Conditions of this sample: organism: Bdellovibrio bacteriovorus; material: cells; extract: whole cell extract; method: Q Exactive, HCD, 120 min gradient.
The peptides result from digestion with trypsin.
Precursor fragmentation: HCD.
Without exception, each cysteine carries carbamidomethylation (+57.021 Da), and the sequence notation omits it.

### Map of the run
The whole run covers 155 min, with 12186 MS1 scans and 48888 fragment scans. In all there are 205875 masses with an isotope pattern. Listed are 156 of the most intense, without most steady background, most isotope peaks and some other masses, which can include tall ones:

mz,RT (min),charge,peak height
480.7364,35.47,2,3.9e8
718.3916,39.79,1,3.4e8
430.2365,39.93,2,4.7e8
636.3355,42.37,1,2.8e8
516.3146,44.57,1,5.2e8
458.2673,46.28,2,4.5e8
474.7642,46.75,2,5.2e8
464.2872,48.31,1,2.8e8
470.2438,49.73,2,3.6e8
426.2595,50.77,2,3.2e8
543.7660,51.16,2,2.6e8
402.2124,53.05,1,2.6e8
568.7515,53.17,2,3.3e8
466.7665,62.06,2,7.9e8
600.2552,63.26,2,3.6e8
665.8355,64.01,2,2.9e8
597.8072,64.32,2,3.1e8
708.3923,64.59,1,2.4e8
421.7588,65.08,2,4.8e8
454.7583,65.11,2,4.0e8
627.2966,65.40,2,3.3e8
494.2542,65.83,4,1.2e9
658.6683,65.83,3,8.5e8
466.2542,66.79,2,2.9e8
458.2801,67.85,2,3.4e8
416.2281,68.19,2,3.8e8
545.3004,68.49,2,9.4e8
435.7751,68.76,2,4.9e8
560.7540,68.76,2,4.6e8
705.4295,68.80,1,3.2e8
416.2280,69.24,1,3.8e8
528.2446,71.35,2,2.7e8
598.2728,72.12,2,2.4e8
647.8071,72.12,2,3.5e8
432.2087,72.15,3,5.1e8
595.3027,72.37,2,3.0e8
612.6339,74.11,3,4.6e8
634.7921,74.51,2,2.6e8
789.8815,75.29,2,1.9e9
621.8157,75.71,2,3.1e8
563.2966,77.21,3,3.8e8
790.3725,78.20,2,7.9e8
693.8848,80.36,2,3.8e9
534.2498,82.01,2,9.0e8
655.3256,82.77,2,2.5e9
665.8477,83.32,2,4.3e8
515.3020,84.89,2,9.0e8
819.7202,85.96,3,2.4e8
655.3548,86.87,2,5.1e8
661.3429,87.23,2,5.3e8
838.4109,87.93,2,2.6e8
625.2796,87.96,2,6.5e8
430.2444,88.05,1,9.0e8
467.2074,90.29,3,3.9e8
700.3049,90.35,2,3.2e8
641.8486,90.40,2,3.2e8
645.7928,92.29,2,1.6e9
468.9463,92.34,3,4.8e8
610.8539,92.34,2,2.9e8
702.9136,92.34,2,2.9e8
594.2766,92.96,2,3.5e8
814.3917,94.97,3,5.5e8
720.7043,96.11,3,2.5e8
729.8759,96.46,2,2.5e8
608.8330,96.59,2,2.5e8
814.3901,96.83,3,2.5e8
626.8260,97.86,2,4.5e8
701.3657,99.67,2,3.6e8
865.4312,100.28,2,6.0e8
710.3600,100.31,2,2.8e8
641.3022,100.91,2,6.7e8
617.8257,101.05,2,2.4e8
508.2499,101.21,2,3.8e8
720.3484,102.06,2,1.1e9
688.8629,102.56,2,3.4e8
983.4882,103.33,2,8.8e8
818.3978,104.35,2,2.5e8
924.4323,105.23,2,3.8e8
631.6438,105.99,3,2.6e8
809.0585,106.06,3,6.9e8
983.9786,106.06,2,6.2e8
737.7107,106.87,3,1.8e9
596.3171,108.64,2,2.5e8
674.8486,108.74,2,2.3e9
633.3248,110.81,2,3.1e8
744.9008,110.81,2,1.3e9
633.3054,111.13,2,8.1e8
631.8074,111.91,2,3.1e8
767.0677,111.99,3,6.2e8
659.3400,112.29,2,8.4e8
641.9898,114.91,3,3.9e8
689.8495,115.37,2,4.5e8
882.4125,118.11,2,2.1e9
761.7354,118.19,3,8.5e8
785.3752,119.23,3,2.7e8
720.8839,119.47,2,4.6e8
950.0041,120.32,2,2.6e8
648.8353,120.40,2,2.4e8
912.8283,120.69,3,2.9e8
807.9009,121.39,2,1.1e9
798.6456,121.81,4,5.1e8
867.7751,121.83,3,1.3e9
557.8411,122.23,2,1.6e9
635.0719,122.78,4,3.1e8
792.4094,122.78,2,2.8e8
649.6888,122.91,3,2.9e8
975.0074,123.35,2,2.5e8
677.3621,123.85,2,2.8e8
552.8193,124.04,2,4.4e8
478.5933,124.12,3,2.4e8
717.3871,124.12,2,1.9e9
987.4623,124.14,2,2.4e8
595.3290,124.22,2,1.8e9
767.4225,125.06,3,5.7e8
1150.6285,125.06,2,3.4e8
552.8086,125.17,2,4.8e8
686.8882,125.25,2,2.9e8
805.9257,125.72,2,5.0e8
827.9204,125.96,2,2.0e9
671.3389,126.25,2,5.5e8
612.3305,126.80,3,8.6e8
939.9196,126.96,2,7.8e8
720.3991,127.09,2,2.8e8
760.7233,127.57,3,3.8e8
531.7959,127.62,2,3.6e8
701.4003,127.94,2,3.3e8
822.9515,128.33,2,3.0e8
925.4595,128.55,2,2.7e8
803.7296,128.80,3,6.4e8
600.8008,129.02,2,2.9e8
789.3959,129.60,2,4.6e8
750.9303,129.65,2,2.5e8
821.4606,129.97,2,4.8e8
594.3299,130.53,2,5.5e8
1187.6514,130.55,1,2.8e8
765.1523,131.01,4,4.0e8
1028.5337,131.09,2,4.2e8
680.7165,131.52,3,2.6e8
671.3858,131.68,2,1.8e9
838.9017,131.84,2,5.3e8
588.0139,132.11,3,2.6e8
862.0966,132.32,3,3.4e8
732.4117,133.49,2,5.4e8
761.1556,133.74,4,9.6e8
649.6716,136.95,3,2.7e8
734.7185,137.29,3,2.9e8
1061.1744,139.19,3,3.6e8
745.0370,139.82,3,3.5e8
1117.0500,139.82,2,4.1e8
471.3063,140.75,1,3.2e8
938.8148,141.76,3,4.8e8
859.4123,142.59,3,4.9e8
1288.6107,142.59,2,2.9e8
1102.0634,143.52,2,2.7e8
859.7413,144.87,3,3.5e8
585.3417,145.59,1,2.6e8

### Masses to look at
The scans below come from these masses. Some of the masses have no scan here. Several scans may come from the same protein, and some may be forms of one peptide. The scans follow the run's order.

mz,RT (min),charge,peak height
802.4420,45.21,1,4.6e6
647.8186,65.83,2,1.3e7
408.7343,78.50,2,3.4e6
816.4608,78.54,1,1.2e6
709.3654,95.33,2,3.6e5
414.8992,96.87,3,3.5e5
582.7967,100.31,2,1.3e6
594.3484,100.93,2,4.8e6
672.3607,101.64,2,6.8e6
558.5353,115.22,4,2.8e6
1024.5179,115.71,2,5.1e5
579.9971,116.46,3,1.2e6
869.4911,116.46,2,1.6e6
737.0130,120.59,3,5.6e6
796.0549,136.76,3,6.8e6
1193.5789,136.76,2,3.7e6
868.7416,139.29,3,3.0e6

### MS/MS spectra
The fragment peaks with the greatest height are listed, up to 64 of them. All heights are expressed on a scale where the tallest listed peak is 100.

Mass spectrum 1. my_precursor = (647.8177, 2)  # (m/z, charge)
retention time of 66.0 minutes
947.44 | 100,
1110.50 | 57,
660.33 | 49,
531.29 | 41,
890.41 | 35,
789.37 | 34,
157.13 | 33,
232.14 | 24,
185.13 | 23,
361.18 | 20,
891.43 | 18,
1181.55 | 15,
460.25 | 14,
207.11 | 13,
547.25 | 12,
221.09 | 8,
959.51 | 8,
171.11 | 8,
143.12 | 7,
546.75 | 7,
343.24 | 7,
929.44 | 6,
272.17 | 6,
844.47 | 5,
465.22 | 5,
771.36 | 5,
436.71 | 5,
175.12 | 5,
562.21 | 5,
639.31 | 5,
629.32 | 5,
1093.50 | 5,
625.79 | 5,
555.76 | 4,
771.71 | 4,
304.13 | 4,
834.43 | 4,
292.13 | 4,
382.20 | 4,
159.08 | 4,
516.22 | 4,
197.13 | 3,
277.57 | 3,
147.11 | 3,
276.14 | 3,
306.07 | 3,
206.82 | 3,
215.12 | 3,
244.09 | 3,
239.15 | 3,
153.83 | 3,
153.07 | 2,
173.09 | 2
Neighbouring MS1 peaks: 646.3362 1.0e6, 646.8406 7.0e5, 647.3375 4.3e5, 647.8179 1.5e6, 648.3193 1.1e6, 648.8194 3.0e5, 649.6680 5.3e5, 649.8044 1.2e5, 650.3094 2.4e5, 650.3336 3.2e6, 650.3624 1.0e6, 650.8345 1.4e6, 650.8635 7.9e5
Peak labels:
* 947.44 = y_9+
* 1110.50 = y_10+
* 660.33 = y_6+
* 531.29 = y_5+
* 890.41 = y_8+
* 789.37 = y_7+
* 157.13 = a_2+
* 232.14 = y_2+
* 185.13 = b_2+
* 361.18 = y_3+
* 1181.55 = y_11+
* 460.25 = y_4+
* 221.09 = internal YG
* 171.11 = internal AV
* 143.12 = internal AV-CO
* 546.75 = y_10-H2O++
* 929.44 = y_9-H2O+
* 465.22 = y_9-H2O++
* 771.36 = y_7-H2O+
* 436.71 = y_8-H2O++
* 175.12 = y_1+
* 639.31 = prec-NH3++
* 555.76 = y_10++
* 292.13 = internal AYG
* 159.08 = internal GT
* 215.12 = y_2-NH3+
Possible identities:
1. LAYGTEEAVEGR (prob. 99%)
From: 1,4-dihydroxy-2-naphthoyl-CoA synthase (menB, Q6MHP8)

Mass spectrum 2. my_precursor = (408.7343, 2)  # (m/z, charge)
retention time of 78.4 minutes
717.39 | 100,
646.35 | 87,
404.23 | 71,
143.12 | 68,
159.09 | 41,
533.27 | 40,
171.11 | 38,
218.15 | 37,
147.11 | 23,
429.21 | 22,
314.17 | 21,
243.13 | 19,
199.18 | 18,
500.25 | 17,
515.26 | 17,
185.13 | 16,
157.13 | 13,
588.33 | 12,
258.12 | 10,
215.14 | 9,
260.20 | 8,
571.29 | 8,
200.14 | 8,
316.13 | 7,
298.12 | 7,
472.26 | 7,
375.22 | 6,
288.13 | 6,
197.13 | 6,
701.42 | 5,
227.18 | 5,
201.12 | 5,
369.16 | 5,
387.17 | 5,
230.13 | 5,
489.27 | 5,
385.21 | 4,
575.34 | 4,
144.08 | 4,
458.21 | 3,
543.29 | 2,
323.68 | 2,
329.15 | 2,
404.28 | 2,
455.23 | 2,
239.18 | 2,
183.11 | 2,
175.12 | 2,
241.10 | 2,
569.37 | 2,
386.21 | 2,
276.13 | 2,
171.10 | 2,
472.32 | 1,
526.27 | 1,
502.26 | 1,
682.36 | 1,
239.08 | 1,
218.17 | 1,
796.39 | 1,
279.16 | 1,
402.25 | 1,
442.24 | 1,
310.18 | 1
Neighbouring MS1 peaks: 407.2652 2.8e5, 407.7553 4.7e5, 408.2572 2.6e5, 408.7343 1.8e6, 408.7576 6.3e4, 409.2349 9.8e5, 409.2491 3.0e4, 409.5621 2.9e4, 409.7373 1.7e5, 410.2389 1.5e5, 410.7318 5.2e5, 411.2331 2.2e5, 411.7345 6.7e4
Peak labels:
* 717.39 = y_6+
* 646.35 = y_5+
* 404.23 = y_3+
* 143.12 = a_2+
* 159.09 = imm(W)
* 533.27 = y_4+
* 171.11 = b_2+
* 218.15 = y_2+
* 147.11 = y_1+
* 429.21 = internal LEW
* 314.17 = internal ALE
* 243.13 = internal LE
* 500.25 = internal ALEW
* 515.26 = y_4-H2O+
* 185.13 = internal AL
* 157.13 = internal AL-CO
* 258.12 = internal WA
* 215.14 = internal LE-CO
* 200.14 = y_2-H2O+
* 316.13 = internal EW
* 298.12 = internal EW-H2O
* 288.13 = internal EW-CO
* 201.12 = y_2-NH3+
* 369.16 = internal EWA-H2O
* 387.17 = internal EWA
* 230.13 = internal WA-CO
* 323.68 = y_5++
Possible identities:
1. VALEWAK (prob. 99%)
From: 1,4-dihydroxy-2-naphthoyl-CoA synthase (menB, Q6MHP8)

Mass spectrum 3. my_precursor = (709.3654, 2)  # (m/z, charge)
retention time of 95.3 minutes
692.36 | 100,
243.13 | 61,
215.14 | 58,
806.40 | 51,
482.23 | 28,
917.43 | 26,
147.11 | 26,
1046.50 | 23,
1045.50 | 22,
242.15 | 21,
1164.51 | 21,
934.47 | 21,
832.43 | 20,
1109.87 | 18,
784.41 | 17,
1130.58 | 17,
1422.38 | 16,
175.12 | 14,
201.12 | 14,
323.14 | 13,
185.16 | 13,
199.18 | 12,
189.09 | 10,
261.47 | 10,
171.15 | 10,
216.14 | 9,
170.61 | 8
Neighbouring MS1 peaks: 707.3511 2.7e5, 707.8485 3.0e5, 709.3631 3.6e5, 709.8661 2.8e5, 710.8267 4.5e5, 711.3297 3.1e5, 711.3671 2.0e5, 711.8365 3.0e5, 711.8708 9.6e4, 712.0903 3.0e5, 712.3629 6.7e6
Peak labels:
* 692.36 = y_6+
* 243.13 = b_2+
* 215.14 = a_2+
* 806.40 = y_7+
* 482.23 = y_4+
* 917.43 = y_8-NH3+
* 147.11 = y_1+
* 1046.50 = y_9-NH3+ M+1
* 1045.50 = y_9-NH3+
* 242.15 = internal LQ
* 934.47 = y_8+
Possible identities:
1. ELLQQNPLGYDK (prob. 80%)
2. ELLQQNPIGYDK (prob. 10%)
The I/L forms fit the peaks equally well.
From: Replication-associated recombination protein A (Bd0869, Q6MPI4)

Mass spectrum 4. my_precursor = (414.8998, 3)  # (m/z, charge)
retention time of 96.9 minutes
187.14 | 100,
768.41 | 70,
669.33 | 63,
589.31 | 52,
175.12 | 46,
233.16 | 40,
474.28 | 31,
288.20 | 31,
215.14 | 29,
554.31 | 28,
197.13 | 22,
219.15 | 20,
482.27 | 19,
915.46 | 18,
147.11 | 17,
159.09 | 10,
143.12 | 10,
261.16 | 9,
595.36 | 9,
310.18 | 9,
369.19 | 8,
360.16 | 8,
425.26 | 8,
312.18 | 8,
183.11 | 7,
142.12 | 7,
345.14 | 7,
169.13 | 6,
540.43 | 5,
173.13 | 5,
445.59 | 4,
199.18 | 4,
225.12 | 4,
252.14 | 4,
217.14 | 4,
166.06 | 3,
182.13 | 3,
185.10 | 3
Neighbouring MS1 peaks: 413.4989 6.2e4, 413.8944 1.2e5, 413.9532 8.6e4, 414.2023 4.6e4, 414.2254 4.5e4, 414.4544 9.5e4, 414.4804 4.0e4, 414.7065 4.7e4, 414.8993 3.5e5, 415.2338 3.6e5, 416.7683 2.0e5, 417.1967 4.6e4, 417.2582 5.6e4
Peak labels:
* 187.14 = a_2+
* 768.41 = y_6+
* 669.33 = y_5+
* 175.12 = y_1+
* 233.16 = internal LF-CO
* 215.14 = b_2+
* 554.31 = y_4+
* 197.13 = b_2-H2O+
* 915.46 = y_7+
* 261.16 = internal LF
* 425.26 = y_3+
* 312.18 = y_2+
Possible identities:
1. TILFVDEIHR (prob. 99%)
From: Replication-associated recombination protein A (Bd0869, Q6MPI4)

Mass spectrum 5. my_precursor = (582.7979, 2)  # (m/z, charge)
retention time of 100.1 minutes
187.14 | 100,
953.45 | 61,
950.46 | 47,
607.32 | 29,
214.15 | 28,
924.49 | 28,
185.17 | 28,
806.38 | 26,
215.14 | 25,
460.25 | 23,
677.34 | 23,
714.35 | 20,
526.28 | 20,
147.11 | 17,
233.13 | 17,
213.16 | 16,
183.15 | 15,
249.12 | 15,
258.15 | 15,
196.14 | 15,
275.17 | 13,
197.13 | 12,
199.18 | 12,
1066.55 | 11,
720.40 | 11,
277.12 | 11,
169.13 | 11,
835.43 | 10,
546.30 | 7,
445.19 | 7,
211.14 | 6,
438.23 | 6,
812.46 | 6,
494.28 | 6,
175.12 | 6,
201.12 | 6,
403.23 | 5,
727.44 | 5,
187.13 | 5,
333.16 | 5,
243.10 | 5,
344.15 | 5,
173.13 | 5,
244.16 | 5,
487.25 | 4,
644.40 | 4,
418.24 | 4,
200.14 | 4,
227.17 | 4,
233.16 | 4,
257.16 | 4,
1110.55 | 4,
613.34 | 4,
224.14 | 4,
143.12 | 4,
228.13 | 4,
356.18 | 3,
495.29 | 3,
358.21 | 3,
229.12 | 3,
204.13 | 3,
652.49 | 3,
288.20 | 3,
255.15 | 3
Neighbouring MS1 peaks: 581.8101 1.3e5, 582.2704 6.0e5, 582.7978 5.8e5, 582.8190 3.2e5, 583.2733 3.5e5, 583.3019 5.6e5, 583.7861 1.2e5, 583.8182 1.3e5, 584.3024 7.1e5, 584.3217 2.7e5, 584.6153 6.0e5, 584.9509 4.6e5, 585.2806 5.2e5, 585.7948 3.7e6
Peak labels:
* 187.14 = a_2+
* 950.46 = y_8+
* 607.32 = y_5+
* 215.14 = b_2+
* 460.25 = y_4+
* 147.11 = y_1+
* 258.15 = y_2-NH3+
* 275.17 = y_2+
* 197.13 = b_2-H2O+
* 720.40 = y_6+
* 835.43 = y_7+
* 445.19 = b_4+
* 403.23 = y_3+
* 333.16 = internal FGQ
* 344.15 = internal LDD
* 257.16 = y_2-H2O+
Possible identities:
1. TLDDIFGQQK (prob. 99%)
From: Replication-associated recombination protein A (Bd0869, Q6MPI4)

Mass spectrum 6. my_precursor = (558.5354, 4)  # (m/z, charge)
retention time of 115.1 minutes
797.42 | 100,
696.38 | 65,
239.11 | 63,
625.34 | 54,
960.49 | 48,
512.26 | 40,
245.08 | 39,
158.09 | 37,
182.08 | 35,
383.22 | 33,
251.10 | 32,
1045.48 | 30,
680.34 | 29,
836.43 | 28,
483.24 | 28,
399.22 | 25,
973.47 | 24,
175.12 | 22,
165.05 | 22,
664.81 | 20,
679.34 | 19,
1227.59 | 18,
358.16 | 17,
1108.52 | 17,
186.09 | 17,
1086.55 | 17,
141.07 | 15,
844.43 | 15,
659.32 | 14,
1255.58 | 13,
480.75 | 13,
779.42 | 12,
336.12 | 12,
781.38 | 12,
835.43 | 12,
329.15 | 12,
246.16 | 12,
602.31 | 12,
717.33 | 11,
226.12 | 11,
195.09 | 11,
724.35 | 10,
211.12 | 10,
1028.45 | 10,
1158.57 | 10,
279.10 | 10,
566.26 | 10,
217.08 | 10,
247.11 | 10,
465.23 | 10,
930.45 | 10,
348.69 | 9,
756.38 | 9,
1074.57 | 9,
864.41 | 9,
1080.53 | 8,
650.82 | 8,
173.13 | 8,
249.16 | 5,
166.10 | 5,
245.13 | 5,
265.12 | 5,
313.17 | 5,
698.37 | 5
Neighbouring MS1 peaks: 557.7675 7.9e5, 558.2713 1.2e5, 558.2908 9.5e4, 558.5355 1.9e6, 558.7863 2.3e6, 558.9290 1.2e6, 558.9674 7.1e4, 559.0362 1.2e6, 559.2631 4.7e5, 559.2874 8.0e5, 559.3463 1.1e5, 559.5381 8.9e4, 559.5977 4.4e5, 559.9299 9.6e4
Peak labels:
* 797.42 = y_7+
* 696.38 = y_6+
* 625.34 = y_5+
* 960.49 = y_8+
* 512.26 = y_4+
* 245.08 = internal DE
* 158.09 = a_2+
* 383.22 = y_3+
* 399.22 = y_7++
* 175.12 = y_1+
* 358.16 = internal DEL
* 186.09 = b_2+
* 659.32 = y_11++
* 480.75 = y_8++
* 779.42 = y_7-H2O+
* 246.16 = y_2+
* 226.12 = internal PQ
* 217.08 = internal DE-CO
* 247.11 = internal YT-H2O
* 348.69 = y_6++
* 650.82 = y_11-NH3++
* 245.13 = b_4++
* 265.12 = internal YT
* 313.17 = y_5++
Possible identities:
1. NAFRPQTVDELYTALEHAR (prob. 99%)
From: 1,4-dihydroxy-2-naphthoyl-CoA synthase (menB, Q6MHP8)

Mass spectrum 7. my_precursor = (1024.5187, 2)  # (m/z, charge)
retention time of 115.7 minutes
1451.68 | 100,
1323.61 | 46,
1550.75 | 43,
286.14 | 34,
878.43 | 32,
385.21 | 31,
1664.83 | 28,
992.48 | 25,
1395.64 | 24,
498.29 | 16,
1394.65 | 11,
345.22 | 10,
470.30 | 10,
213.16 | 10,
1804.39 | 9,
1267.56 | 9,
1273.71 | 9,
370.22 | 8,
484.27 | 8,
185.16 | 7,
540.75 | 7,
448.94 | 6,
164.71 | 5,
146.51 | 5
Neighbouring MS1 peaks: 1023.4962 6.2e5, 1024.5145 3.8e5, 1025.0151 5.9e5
Peak labels:
* 1451.68 = y_13+
* 1323.61 = y_11+
* 1550.75 = y_14+
* 286.14 = b_3+
* 878.43 = y_7+
* 385.21 = b_4+
* 992.48 = y_8+
* 498.29 = b_5+
* 1394.65 = y_12+
* 470.30 = a_5+
* 213.16 = internal LV
* 185.16 = internal LV-CO
Possible identities:
1. GDLVLVGATTENPSYELNR (prob. 90%)
From: Replication-associated recombination protein A (Bd0869, Q6MPI4)

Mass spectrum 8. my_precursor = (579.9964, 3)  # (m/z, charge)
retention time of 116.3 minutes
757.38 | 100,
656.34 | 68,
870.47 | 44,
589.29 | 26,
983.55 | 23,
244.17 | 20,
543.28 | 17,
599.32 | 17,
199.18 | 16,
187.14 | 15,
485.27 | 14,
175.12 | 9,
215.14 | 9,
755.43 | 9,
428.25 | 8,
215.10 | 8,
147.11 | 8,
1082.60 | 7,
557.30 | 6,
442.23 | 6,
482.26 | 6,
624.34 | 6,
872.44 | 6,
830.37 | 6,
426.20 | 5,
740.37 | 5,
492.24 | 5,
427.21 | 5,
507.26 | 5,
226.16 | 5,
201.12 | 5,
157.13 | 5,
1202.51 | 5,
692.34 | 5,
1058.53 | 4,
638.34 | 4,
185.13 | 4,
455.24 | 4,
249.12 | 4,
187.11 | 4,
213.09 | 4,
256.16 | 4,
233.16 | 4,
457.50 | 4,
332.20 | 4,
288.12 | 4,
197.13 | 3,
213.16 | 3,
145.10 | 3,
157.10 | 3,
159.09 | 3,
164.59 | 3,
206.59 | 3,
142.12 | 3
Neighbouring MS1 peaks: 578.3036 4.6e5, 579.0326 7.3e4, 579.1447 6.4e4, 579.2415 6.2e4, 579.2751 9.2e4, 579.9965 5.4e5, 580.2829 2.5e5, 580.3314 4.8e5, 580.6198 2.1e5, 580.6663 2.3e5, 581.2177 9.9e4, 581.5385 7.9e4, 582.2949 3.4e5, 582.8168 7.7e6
Peak labels:
* 757.38 = y_8+
* 656.34 = y_7+
* 870.47 = y_9+
* 983.55 = y_10+
* 244.17 = y_2+
* 599.32 = y_6+
* 187.14 = a_2+
* 485.27 = y_5+
* 215.14 = b_2+
* 755.43 = b_8+
* 428.25 = y_4+
* 215.10 = internal DV
* 147.11 = y_1+
* 557.30 = b_6+
* 482.26 = b_5-H2O+
* 740.37 = y_8-NH3+
* 226.16 = y_2-H2O+
* 638.34 = b_7-H2O+
* 187.11 = internal DV-CO
* 256.16 = internal VGV
* 288.12 = internal TAD
* 197.13 = b_2-H2O+
* 213.16 = internal VL
* 157.10 = y_3-H2O++
Possible identities:
1. ITADVGVVLITGNGPSPK (prob. 70%)
2. ITADVGVVIITGNGPSPK (prob. 25%)
The I/L forms fit the peaks equally well.
From: 1,4-dihydroxy-2-naphthoyl-CoA synthase (menB, Q6MHP8)

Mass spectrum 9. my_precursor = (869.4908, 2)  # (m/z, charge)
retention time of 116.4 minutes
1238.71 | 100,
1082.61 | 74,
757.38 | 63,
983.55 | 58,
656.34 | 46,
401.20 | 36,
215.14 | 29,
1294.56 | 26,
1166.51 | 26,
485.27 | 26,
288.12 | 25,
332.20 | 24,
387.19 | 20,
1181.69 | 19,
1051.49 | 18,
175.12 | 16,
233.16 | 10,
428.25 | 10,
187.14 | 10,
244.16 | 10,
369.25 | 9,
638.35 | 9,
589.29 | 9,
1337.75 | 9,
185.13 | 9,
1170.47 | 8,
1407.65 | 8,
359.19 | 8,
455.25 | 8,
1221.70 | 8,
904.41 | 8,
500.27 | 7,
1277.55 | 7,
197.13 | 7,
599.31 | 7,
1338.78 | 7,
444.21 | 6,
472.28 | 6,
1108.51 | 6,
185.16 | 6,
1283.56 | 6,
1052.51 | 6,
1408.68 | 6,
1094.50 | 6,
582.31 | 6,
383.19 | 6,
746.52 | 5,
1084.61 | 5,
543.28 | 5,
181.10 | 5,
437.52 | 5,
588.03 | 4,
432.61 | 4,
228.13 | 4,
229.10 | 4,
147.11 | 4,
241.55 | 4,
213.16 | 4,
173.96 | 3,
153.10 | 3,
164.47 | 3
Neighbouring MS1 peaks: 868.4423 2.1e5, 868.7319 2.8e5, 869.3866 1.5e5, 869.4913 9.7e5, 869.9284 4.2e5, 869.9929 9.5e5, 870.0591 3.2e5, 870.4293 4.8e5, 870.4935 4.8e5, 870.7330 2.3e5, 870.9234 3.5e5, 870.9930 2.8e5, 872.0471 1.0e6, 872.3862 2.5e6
Peak labels:
* 1238.71 = y_13+
* 1082.61 = y_11+
* 757.38 = y_8+
* 983.55 = y_10+
* 656.34 = y_7+
* 401.20 = b_4+
* 215.14 = b_2+
* 485.27 = y_5+
* 288.12 = internal TAD
* 387.19 = internal TADV
* 1181.69 = y_12+
* 428.25 = y_4+
* 187.14 = a_2+
* 244.16 = y_2+
* 369.25 = internal GVVL
* 638.35 = b_7-H2O+
* 500.27 = b_5+
* 197.13 = b_2-H2O+
* 599.31 = y_6+
* 472.28 = a_5+
* 185.16 = internal VL-CO
* 383.19 = b_4-H2O+
* 147.11 = y_1+
* 213.16 = internal VL
Possible identities:
1. ITADVGVVLITGNGPSPK (prob. 70%)
2. ITADVGVVIITGNGPSPK (prob. 25%)
The I/L forms fit the peaks equally well.
From: 1,4-dihydroxy-2-naphthoyl-CoA synthase (menB, Q6MHP8)
Looks chimeric with: ALFLQDFNNSPTTDR (2+), giving y_1+ 175.12, b_2+ 185.13, b_3+ 332.20, y_5+ 589.29, y_8+ 904.41, y_9+ 1051.49, y_10+ 1166.51, y_11+ 1294.56, y_12+ 1407.65

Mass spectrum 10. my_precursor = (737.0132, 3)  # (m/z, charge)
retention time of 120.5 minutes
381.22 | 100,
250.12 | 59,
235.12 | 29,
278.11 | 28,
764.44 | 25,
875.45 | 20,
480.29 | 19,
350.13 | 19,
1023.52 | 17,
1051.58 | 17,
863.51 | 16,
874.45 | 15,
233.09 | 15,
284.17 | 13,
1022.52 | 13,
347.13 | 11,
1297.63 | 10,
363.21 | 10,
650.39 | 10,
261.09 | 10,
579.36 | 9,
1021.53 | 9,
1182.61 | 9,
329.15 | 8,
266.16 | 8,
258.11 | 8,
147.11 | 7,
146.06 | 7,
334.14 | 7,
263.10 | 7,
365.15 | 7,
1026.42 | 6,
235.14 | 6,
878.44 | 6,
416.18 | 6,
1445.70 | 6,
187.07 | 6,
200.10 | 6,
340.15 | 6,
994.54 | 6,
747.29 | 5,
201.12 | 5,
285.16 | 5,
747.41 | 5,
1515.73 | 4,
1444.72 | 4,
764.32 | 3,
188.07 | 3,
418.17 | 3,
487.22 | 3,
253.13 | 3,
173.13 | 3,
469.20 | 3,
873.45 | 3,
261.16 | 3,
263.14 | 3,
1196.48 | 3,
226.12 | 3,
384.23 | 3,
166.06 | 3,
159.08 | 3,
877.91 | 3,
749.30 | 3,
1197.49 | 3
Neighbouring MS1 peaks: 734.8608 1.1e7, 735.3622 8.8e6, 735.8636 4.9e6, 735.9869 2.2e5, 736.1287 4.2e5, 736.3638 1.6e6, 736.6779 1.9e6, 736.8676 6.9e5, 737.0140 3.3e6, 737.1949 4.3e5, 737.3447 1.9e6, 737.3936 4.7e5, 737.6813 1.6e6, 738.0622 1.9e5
Peak labels:
* 381.22 = y_3+
* 250.12 = a_2+
* 235.12 = internal PH
* 278.11 = b_2+
* 764.44 = y_7+
* 480.29 = y_4+
* 1051.58 = y_10+
* 863.51 = y_8+
* 284.17 = y_2+
* 347.13 = b_3-H2O+
* 1297.63 = y_12+
* 363.21 = y_3-H2O+
* 650.39 = y_6+
* 261.09 = b_2-NH3+
* 579.36 = y_5+
* 1182.61 = y_11+
* 329.15 = internal AQE
* 266.16 = y_2-H2O+
* 258.11 = internal QE
* 147.11 = y_1+
* 334.14 = internal AFD
* 263.10 = internal FD
* 365.15 = b_3+
* 1026.42 = b_9+
* 200.10 = internal AQ
* 994.54 = y_9+
* 747.29 = b_7-NH3+
* 285.16 = internal VNA
* 747.41 = y_7-NH3+
* 1515.73 = y_14+
* 1444.72 = y_13+
* 764.32 = b_7+
* 418.17 = b_4-H2O+
* 1196.48 = b_11-H2O+
* 384.23 = internal VNAV
* 159.08 = internal SA
* 877.91 = y_16-H2O++
Possible identities:
1. NYSAQEAFDMGMVNAVVPHK selected as M+1 (prob. 99%)
From: 1,4-dihydroxy-2-naphthoyl-CoA synthase (menB, Q6MHP8)

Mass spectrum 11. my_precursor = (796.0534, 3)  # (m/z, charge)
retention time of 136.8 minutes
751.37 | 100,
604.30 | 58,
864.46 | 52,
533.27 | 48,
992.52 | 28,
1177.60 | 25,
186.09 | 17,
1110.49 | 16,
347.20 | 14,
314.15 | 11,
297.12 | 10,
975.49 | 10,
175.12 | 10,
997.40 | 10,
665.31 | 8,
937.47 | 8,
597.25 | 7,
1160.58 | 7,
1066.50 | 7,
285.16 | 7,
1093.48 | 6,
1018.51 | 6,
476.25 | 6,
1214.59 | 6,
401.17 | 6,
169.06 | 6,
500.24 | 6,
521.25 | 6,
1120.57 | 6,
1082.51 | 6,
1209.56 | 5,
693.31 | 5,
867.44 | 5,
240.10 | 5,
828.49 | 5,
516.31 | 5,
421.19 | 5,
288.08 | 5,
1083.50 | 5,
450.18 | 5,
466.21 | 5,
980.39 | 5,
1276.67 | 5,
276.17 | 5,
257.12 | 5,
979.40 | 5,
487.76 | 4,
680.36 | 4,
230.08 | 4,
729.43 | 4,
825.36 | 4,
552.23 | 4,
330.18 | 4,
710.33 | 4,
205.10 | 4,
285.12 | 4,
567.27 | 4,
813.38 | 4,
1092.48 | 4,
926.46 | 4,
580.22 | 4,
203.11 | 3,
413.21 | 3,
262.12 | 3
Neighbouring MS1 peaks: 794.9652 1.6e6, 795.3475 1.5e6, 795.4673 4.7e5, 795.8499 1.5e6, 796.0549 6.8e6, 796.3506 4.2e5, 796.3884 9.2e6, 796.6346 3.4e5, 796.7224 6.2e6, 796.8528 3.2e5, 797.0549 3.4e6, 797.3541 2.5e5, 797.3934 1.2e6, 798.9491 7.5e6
Peak labels:
* 751.37 = y_7+
* 604.30 = y_6+
* 864.46 = y_8+
* 533.27 = y_5+
* 992.52 = y_9+
* 1177.60 = y_11+
* 186.09 = internal GQ
* 1110.49 = b_10+
* 347.20 = y_3+
* 314.15 = internal GQQ
* 975.49 = y_9-NH3+
* 175.12 = y_1+
* 997.40 = b_9+
* 597.25 = b_5+
* 1160.58 = y_11-NH3+
* 285.16 = internal VGQ
* 476.25 = y_4+
* 401.17 = internal IDDG
* 1120.57 = y_10+
* 1209.56 = b_11+
* 693.31 = b_6-NH3+
* 288.08 = internal DDG
* 450.18 = internal GFNM
* 466.21 = b_4+
* 1276.67 = y_12+
* 276.17 = y_2+
* 257.12 = internal QQ
* 979.40 = b_9-H2O+
* 487.76 = y_9-H2O++
* 825.36 = b_7+
* 330.18 = y_3-NH3+
* 710.33 = b_6+
* 205.10 = b_2+
* 1092.48 = b_10-H2O+
* 580.22 = b_5-NH3+
* 413.21 = internal VGQQ
* 262.12 = internal FN
Possible identities:
1. FGFNMIDDGLVGQQLFAGEATR (prob. 99%)
From: 1,4-dihydroxy-2-naphthoyl-CoA synthase (menB, Q6MHP8)

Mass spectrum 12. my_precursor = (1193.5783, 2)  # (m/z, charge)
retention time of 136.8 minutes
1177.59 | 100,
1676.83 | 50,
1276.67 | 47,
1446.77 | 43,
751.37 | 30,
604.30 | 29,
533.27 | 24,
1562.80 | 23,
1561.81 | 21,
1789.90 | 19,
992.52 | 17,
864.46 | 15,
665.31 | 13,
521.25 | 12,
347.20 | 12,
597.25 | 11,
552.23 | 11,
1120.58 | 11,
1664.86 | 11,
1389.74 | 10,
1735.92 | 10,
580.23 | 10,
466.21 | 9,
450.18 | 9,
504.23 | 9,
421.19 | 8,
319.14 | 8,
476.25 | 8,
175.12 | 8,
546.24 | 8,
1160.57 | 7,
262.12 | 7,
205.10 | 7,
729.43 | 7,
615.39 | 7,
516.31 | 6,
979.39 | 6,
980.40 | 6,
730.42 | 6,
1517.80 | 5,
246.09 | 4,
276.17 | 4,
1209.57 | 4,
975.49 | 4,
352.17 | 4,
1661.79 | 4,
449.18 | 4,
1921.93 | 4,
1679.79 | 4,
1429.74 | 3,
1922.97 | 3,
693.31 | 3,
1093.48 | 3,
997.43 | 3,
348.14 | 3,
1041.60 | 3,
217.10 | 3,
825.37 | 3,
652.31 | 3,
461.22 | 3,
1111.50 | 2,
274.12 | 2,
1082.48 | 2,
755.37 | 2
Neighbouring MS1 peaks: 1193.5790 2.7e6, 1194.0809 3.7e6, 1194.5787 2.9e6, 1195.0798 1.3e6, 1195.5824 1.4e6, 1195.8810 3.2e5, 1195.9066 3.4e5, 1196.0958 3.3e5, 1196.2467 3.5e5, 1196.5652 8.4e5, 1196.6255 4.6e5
Same neutral mass as scan 11, in a different charge state and at about the same time. The peaks in common include scan 11's y_5+, y_6+, y_7+, y_8+, y_9+, y_10+, y_11+ and y_12+.
Peak labels:
* 1177.59 = y_11+
* 1676.83 = y_16+
* 1276.67 = y_12+
* 1446.77 = y_14+
* 751.37 = y_7+
* 604.30 = y_6+
* 533.27 = y_5+
* 1562.80 = y_15+ M+1
* 1561.81 = y_15+
* 1789.90 = y_17+
* 992.52 = y_9+
* 864.46 = y_8+
* 347.20 = y_3+
* 597.25 = b_5+
* 1120.58 = y_10+
* 1389.74 = y_13+
* 580.23 = b_5-NH3+
* 466.21 = b_4+
* 450.18 = internal GFNM
* 319.14 = internal GFN
* 476.25 = y_4+
* 175.12 = y_1+
* 1160.57 = y_11-NH3+
* 262.12 = internal FN
* 205.10 = b_2+
* 979.39 = b_9-H2O+
* 980.40 = b_9-NH3+
* 246.09 = internal NM
* 276.17 = y_2+
* 1209.57 = b_11+
* 975.49 = y_9-NH3+
* 352.17 = b_3+
* 449.18 = b_4-NH3+
* 1429.74 = y_14-NH3+
* 693.31 = b_6-NH3+
* 1093.48 = b_10-NH3+
Possible identities:
1. FGFNMIDDGLVGQQLFAGEATR (prob. 99%)
From: 1,4-dihydroxy-2-naphthoyl-CoA synthase (menB, Q6MHP8)

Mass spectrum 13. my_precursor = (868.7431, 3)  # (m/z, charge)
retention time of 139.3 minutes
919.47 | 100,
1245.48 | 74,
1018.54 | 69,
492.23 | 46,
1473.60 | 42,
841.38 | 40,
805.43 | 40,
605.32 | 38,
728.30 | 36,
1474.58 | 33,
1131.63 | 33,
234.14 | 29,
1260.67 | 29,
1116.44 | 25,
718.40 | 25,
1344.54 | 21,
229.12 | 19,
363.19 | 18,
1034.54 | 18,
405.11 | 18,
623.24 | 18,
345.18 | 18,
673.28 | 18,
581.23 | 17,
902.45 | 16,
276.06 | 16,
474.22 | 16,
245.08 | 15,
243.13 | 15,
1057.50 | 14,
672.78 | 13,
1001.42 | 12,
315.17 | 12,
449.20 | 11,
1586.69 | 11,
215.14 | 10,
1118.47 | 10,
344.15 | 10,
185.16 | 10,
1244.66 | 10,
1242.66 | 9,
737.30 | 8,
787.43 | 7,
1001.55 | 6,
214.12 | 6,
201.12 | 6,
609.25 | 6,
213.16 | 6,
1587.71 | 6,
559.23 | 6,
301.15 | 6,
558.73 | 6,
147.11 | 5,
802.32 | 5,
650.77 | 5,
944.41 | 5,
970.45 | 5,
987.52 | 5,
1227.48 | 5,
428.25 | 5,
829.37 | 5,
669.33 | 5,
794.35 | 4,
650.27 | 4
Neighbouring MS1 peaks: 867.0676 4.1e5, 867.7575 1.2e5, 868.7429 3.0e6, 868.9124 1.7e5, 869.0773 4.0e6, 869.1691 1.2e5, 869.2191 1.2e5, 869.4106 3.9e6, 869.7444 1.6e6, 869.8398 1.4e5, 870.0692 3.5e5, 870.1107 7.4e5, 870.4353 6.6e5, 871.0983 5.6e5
Peak labels:
* 919.47 = y_8+
* 1245.48 = b_11+
* 1018.54 = y_9+
* 492.23 = y_4+
* 1473.60 = b_13+
* 841.38 = b_8+
* 805.43 = y_7+
* 605.32 = y_5+
* 728.30 = b_7+
* 1131.63 = y_10+
* 234.14 = y_2+
* 1260.67 = y_11+
* 1116.44 = b_10+
* 718.40 = y_6+
* 1344.54 = b_12+
* 229.12 = internal EV
* 363.19 = y_3+
* 405.11 = internal CDE
* 623.24 = b_11++
* 345.18 = y_3-H2O+
* 673.28 = b_12++ M+1
* 581.23 = b_6+
* 902.45 = y_8-NH3+
* 276.06 = internal CD
* 474.22 = y_4-H2O+
* 245.08 = internal DE
* 243.13 = internal EL
* 672.78 = b_12++
* 1001.42 = b_9+
* 315.17 = internal NSL
* 1586.69 = b_14+
* 215.14 = internal EL-CO
* 344.15 = internal DEV
* 185.16 = internal LV-CO
* 1242.66 = y_11-H2O+
* 737.30 = b_13++
* 787.43 = y_7-H2O+
* 214.12 = internal VN
* 201.12 = internal SL
* 213.16 = internal LV
* 559.23 = b_10++ M+1
* 301.15 = internal VNS
* 558.73 = b_10++
* 147.11 = y_1+
* 1227.48 = b_11-H2O+
* 428.25 = internal NSLI
Possible identities:
1. GDGDVHFICDEVELVNSLIEESK (prob. 99%)
From: DUF4442 domain-containing protein (Bd2157, Q6ML61)

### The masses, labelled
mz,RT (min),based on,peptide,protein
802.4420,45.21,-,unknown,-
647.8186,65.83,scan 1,LAYGTEEAVEGR,menB
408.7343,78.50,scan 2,VALEWAK,menB
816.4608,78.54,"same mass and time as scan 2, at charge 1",VALEWAK,menB
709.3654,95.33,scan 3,ELLQQNPLGYDK (I or L uncertain),Replication-associated recombination protein A (Q6MPI4)
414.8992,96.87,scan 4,TILFVDEIHR,Replication-associated recombination protein A (Q6MPI4)
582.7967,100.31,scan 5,TLDDIFGQQK,Replication-associated recombination protein A (Q6MPI4)
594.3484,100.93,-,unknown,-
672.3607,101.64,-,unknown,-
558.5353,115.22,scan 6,NAFRPQTVDELYTALEHAR,menB
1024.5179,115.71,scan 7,GDLVLVGATTENPSYELNR,Replication-associated recombination protein A (Q6MPI4)
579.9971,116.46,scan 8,ITADVGVVLITGNGPSPK (I or L uncertain),menB
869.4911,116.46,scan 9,ITADVGVVLITGNGPSPK (I or L uncertain),menB
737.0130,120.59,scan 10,NYSAQEAFDMGMVNAVVPHK selected as M+1,menB
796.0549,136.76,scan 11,FGFNMIDDGLVGQQLFAGEATR,menB
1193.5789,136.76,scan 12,FGFNMIDDGLVGQQLFAGEATR,menB
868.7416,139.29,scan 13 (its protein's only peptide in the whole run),GDGDVHFICDEVELVNSLIEESK,DUF4442 domain-containing protein (Q6ML61) (rests on one peptide)

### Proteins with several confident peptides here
- Scans 1, 2, 6, 8, 9, 10, 11 and 12: 6 peptides of 1,4-dihydroxy-2-naphthoyl-CoA synthase (menB, Q6MHP8). These scans cover residues 44-80, 203-222, 227-233 and 248-281 of its 299 residues.
- Scans 3, 4, 5 and 7: 4 peptides of Replication-associated recombination protein A (Bd0869, Q6MPI4). These scans cover residues 36-45, 121-130, 146-164 and 248-259 of its 449 residues.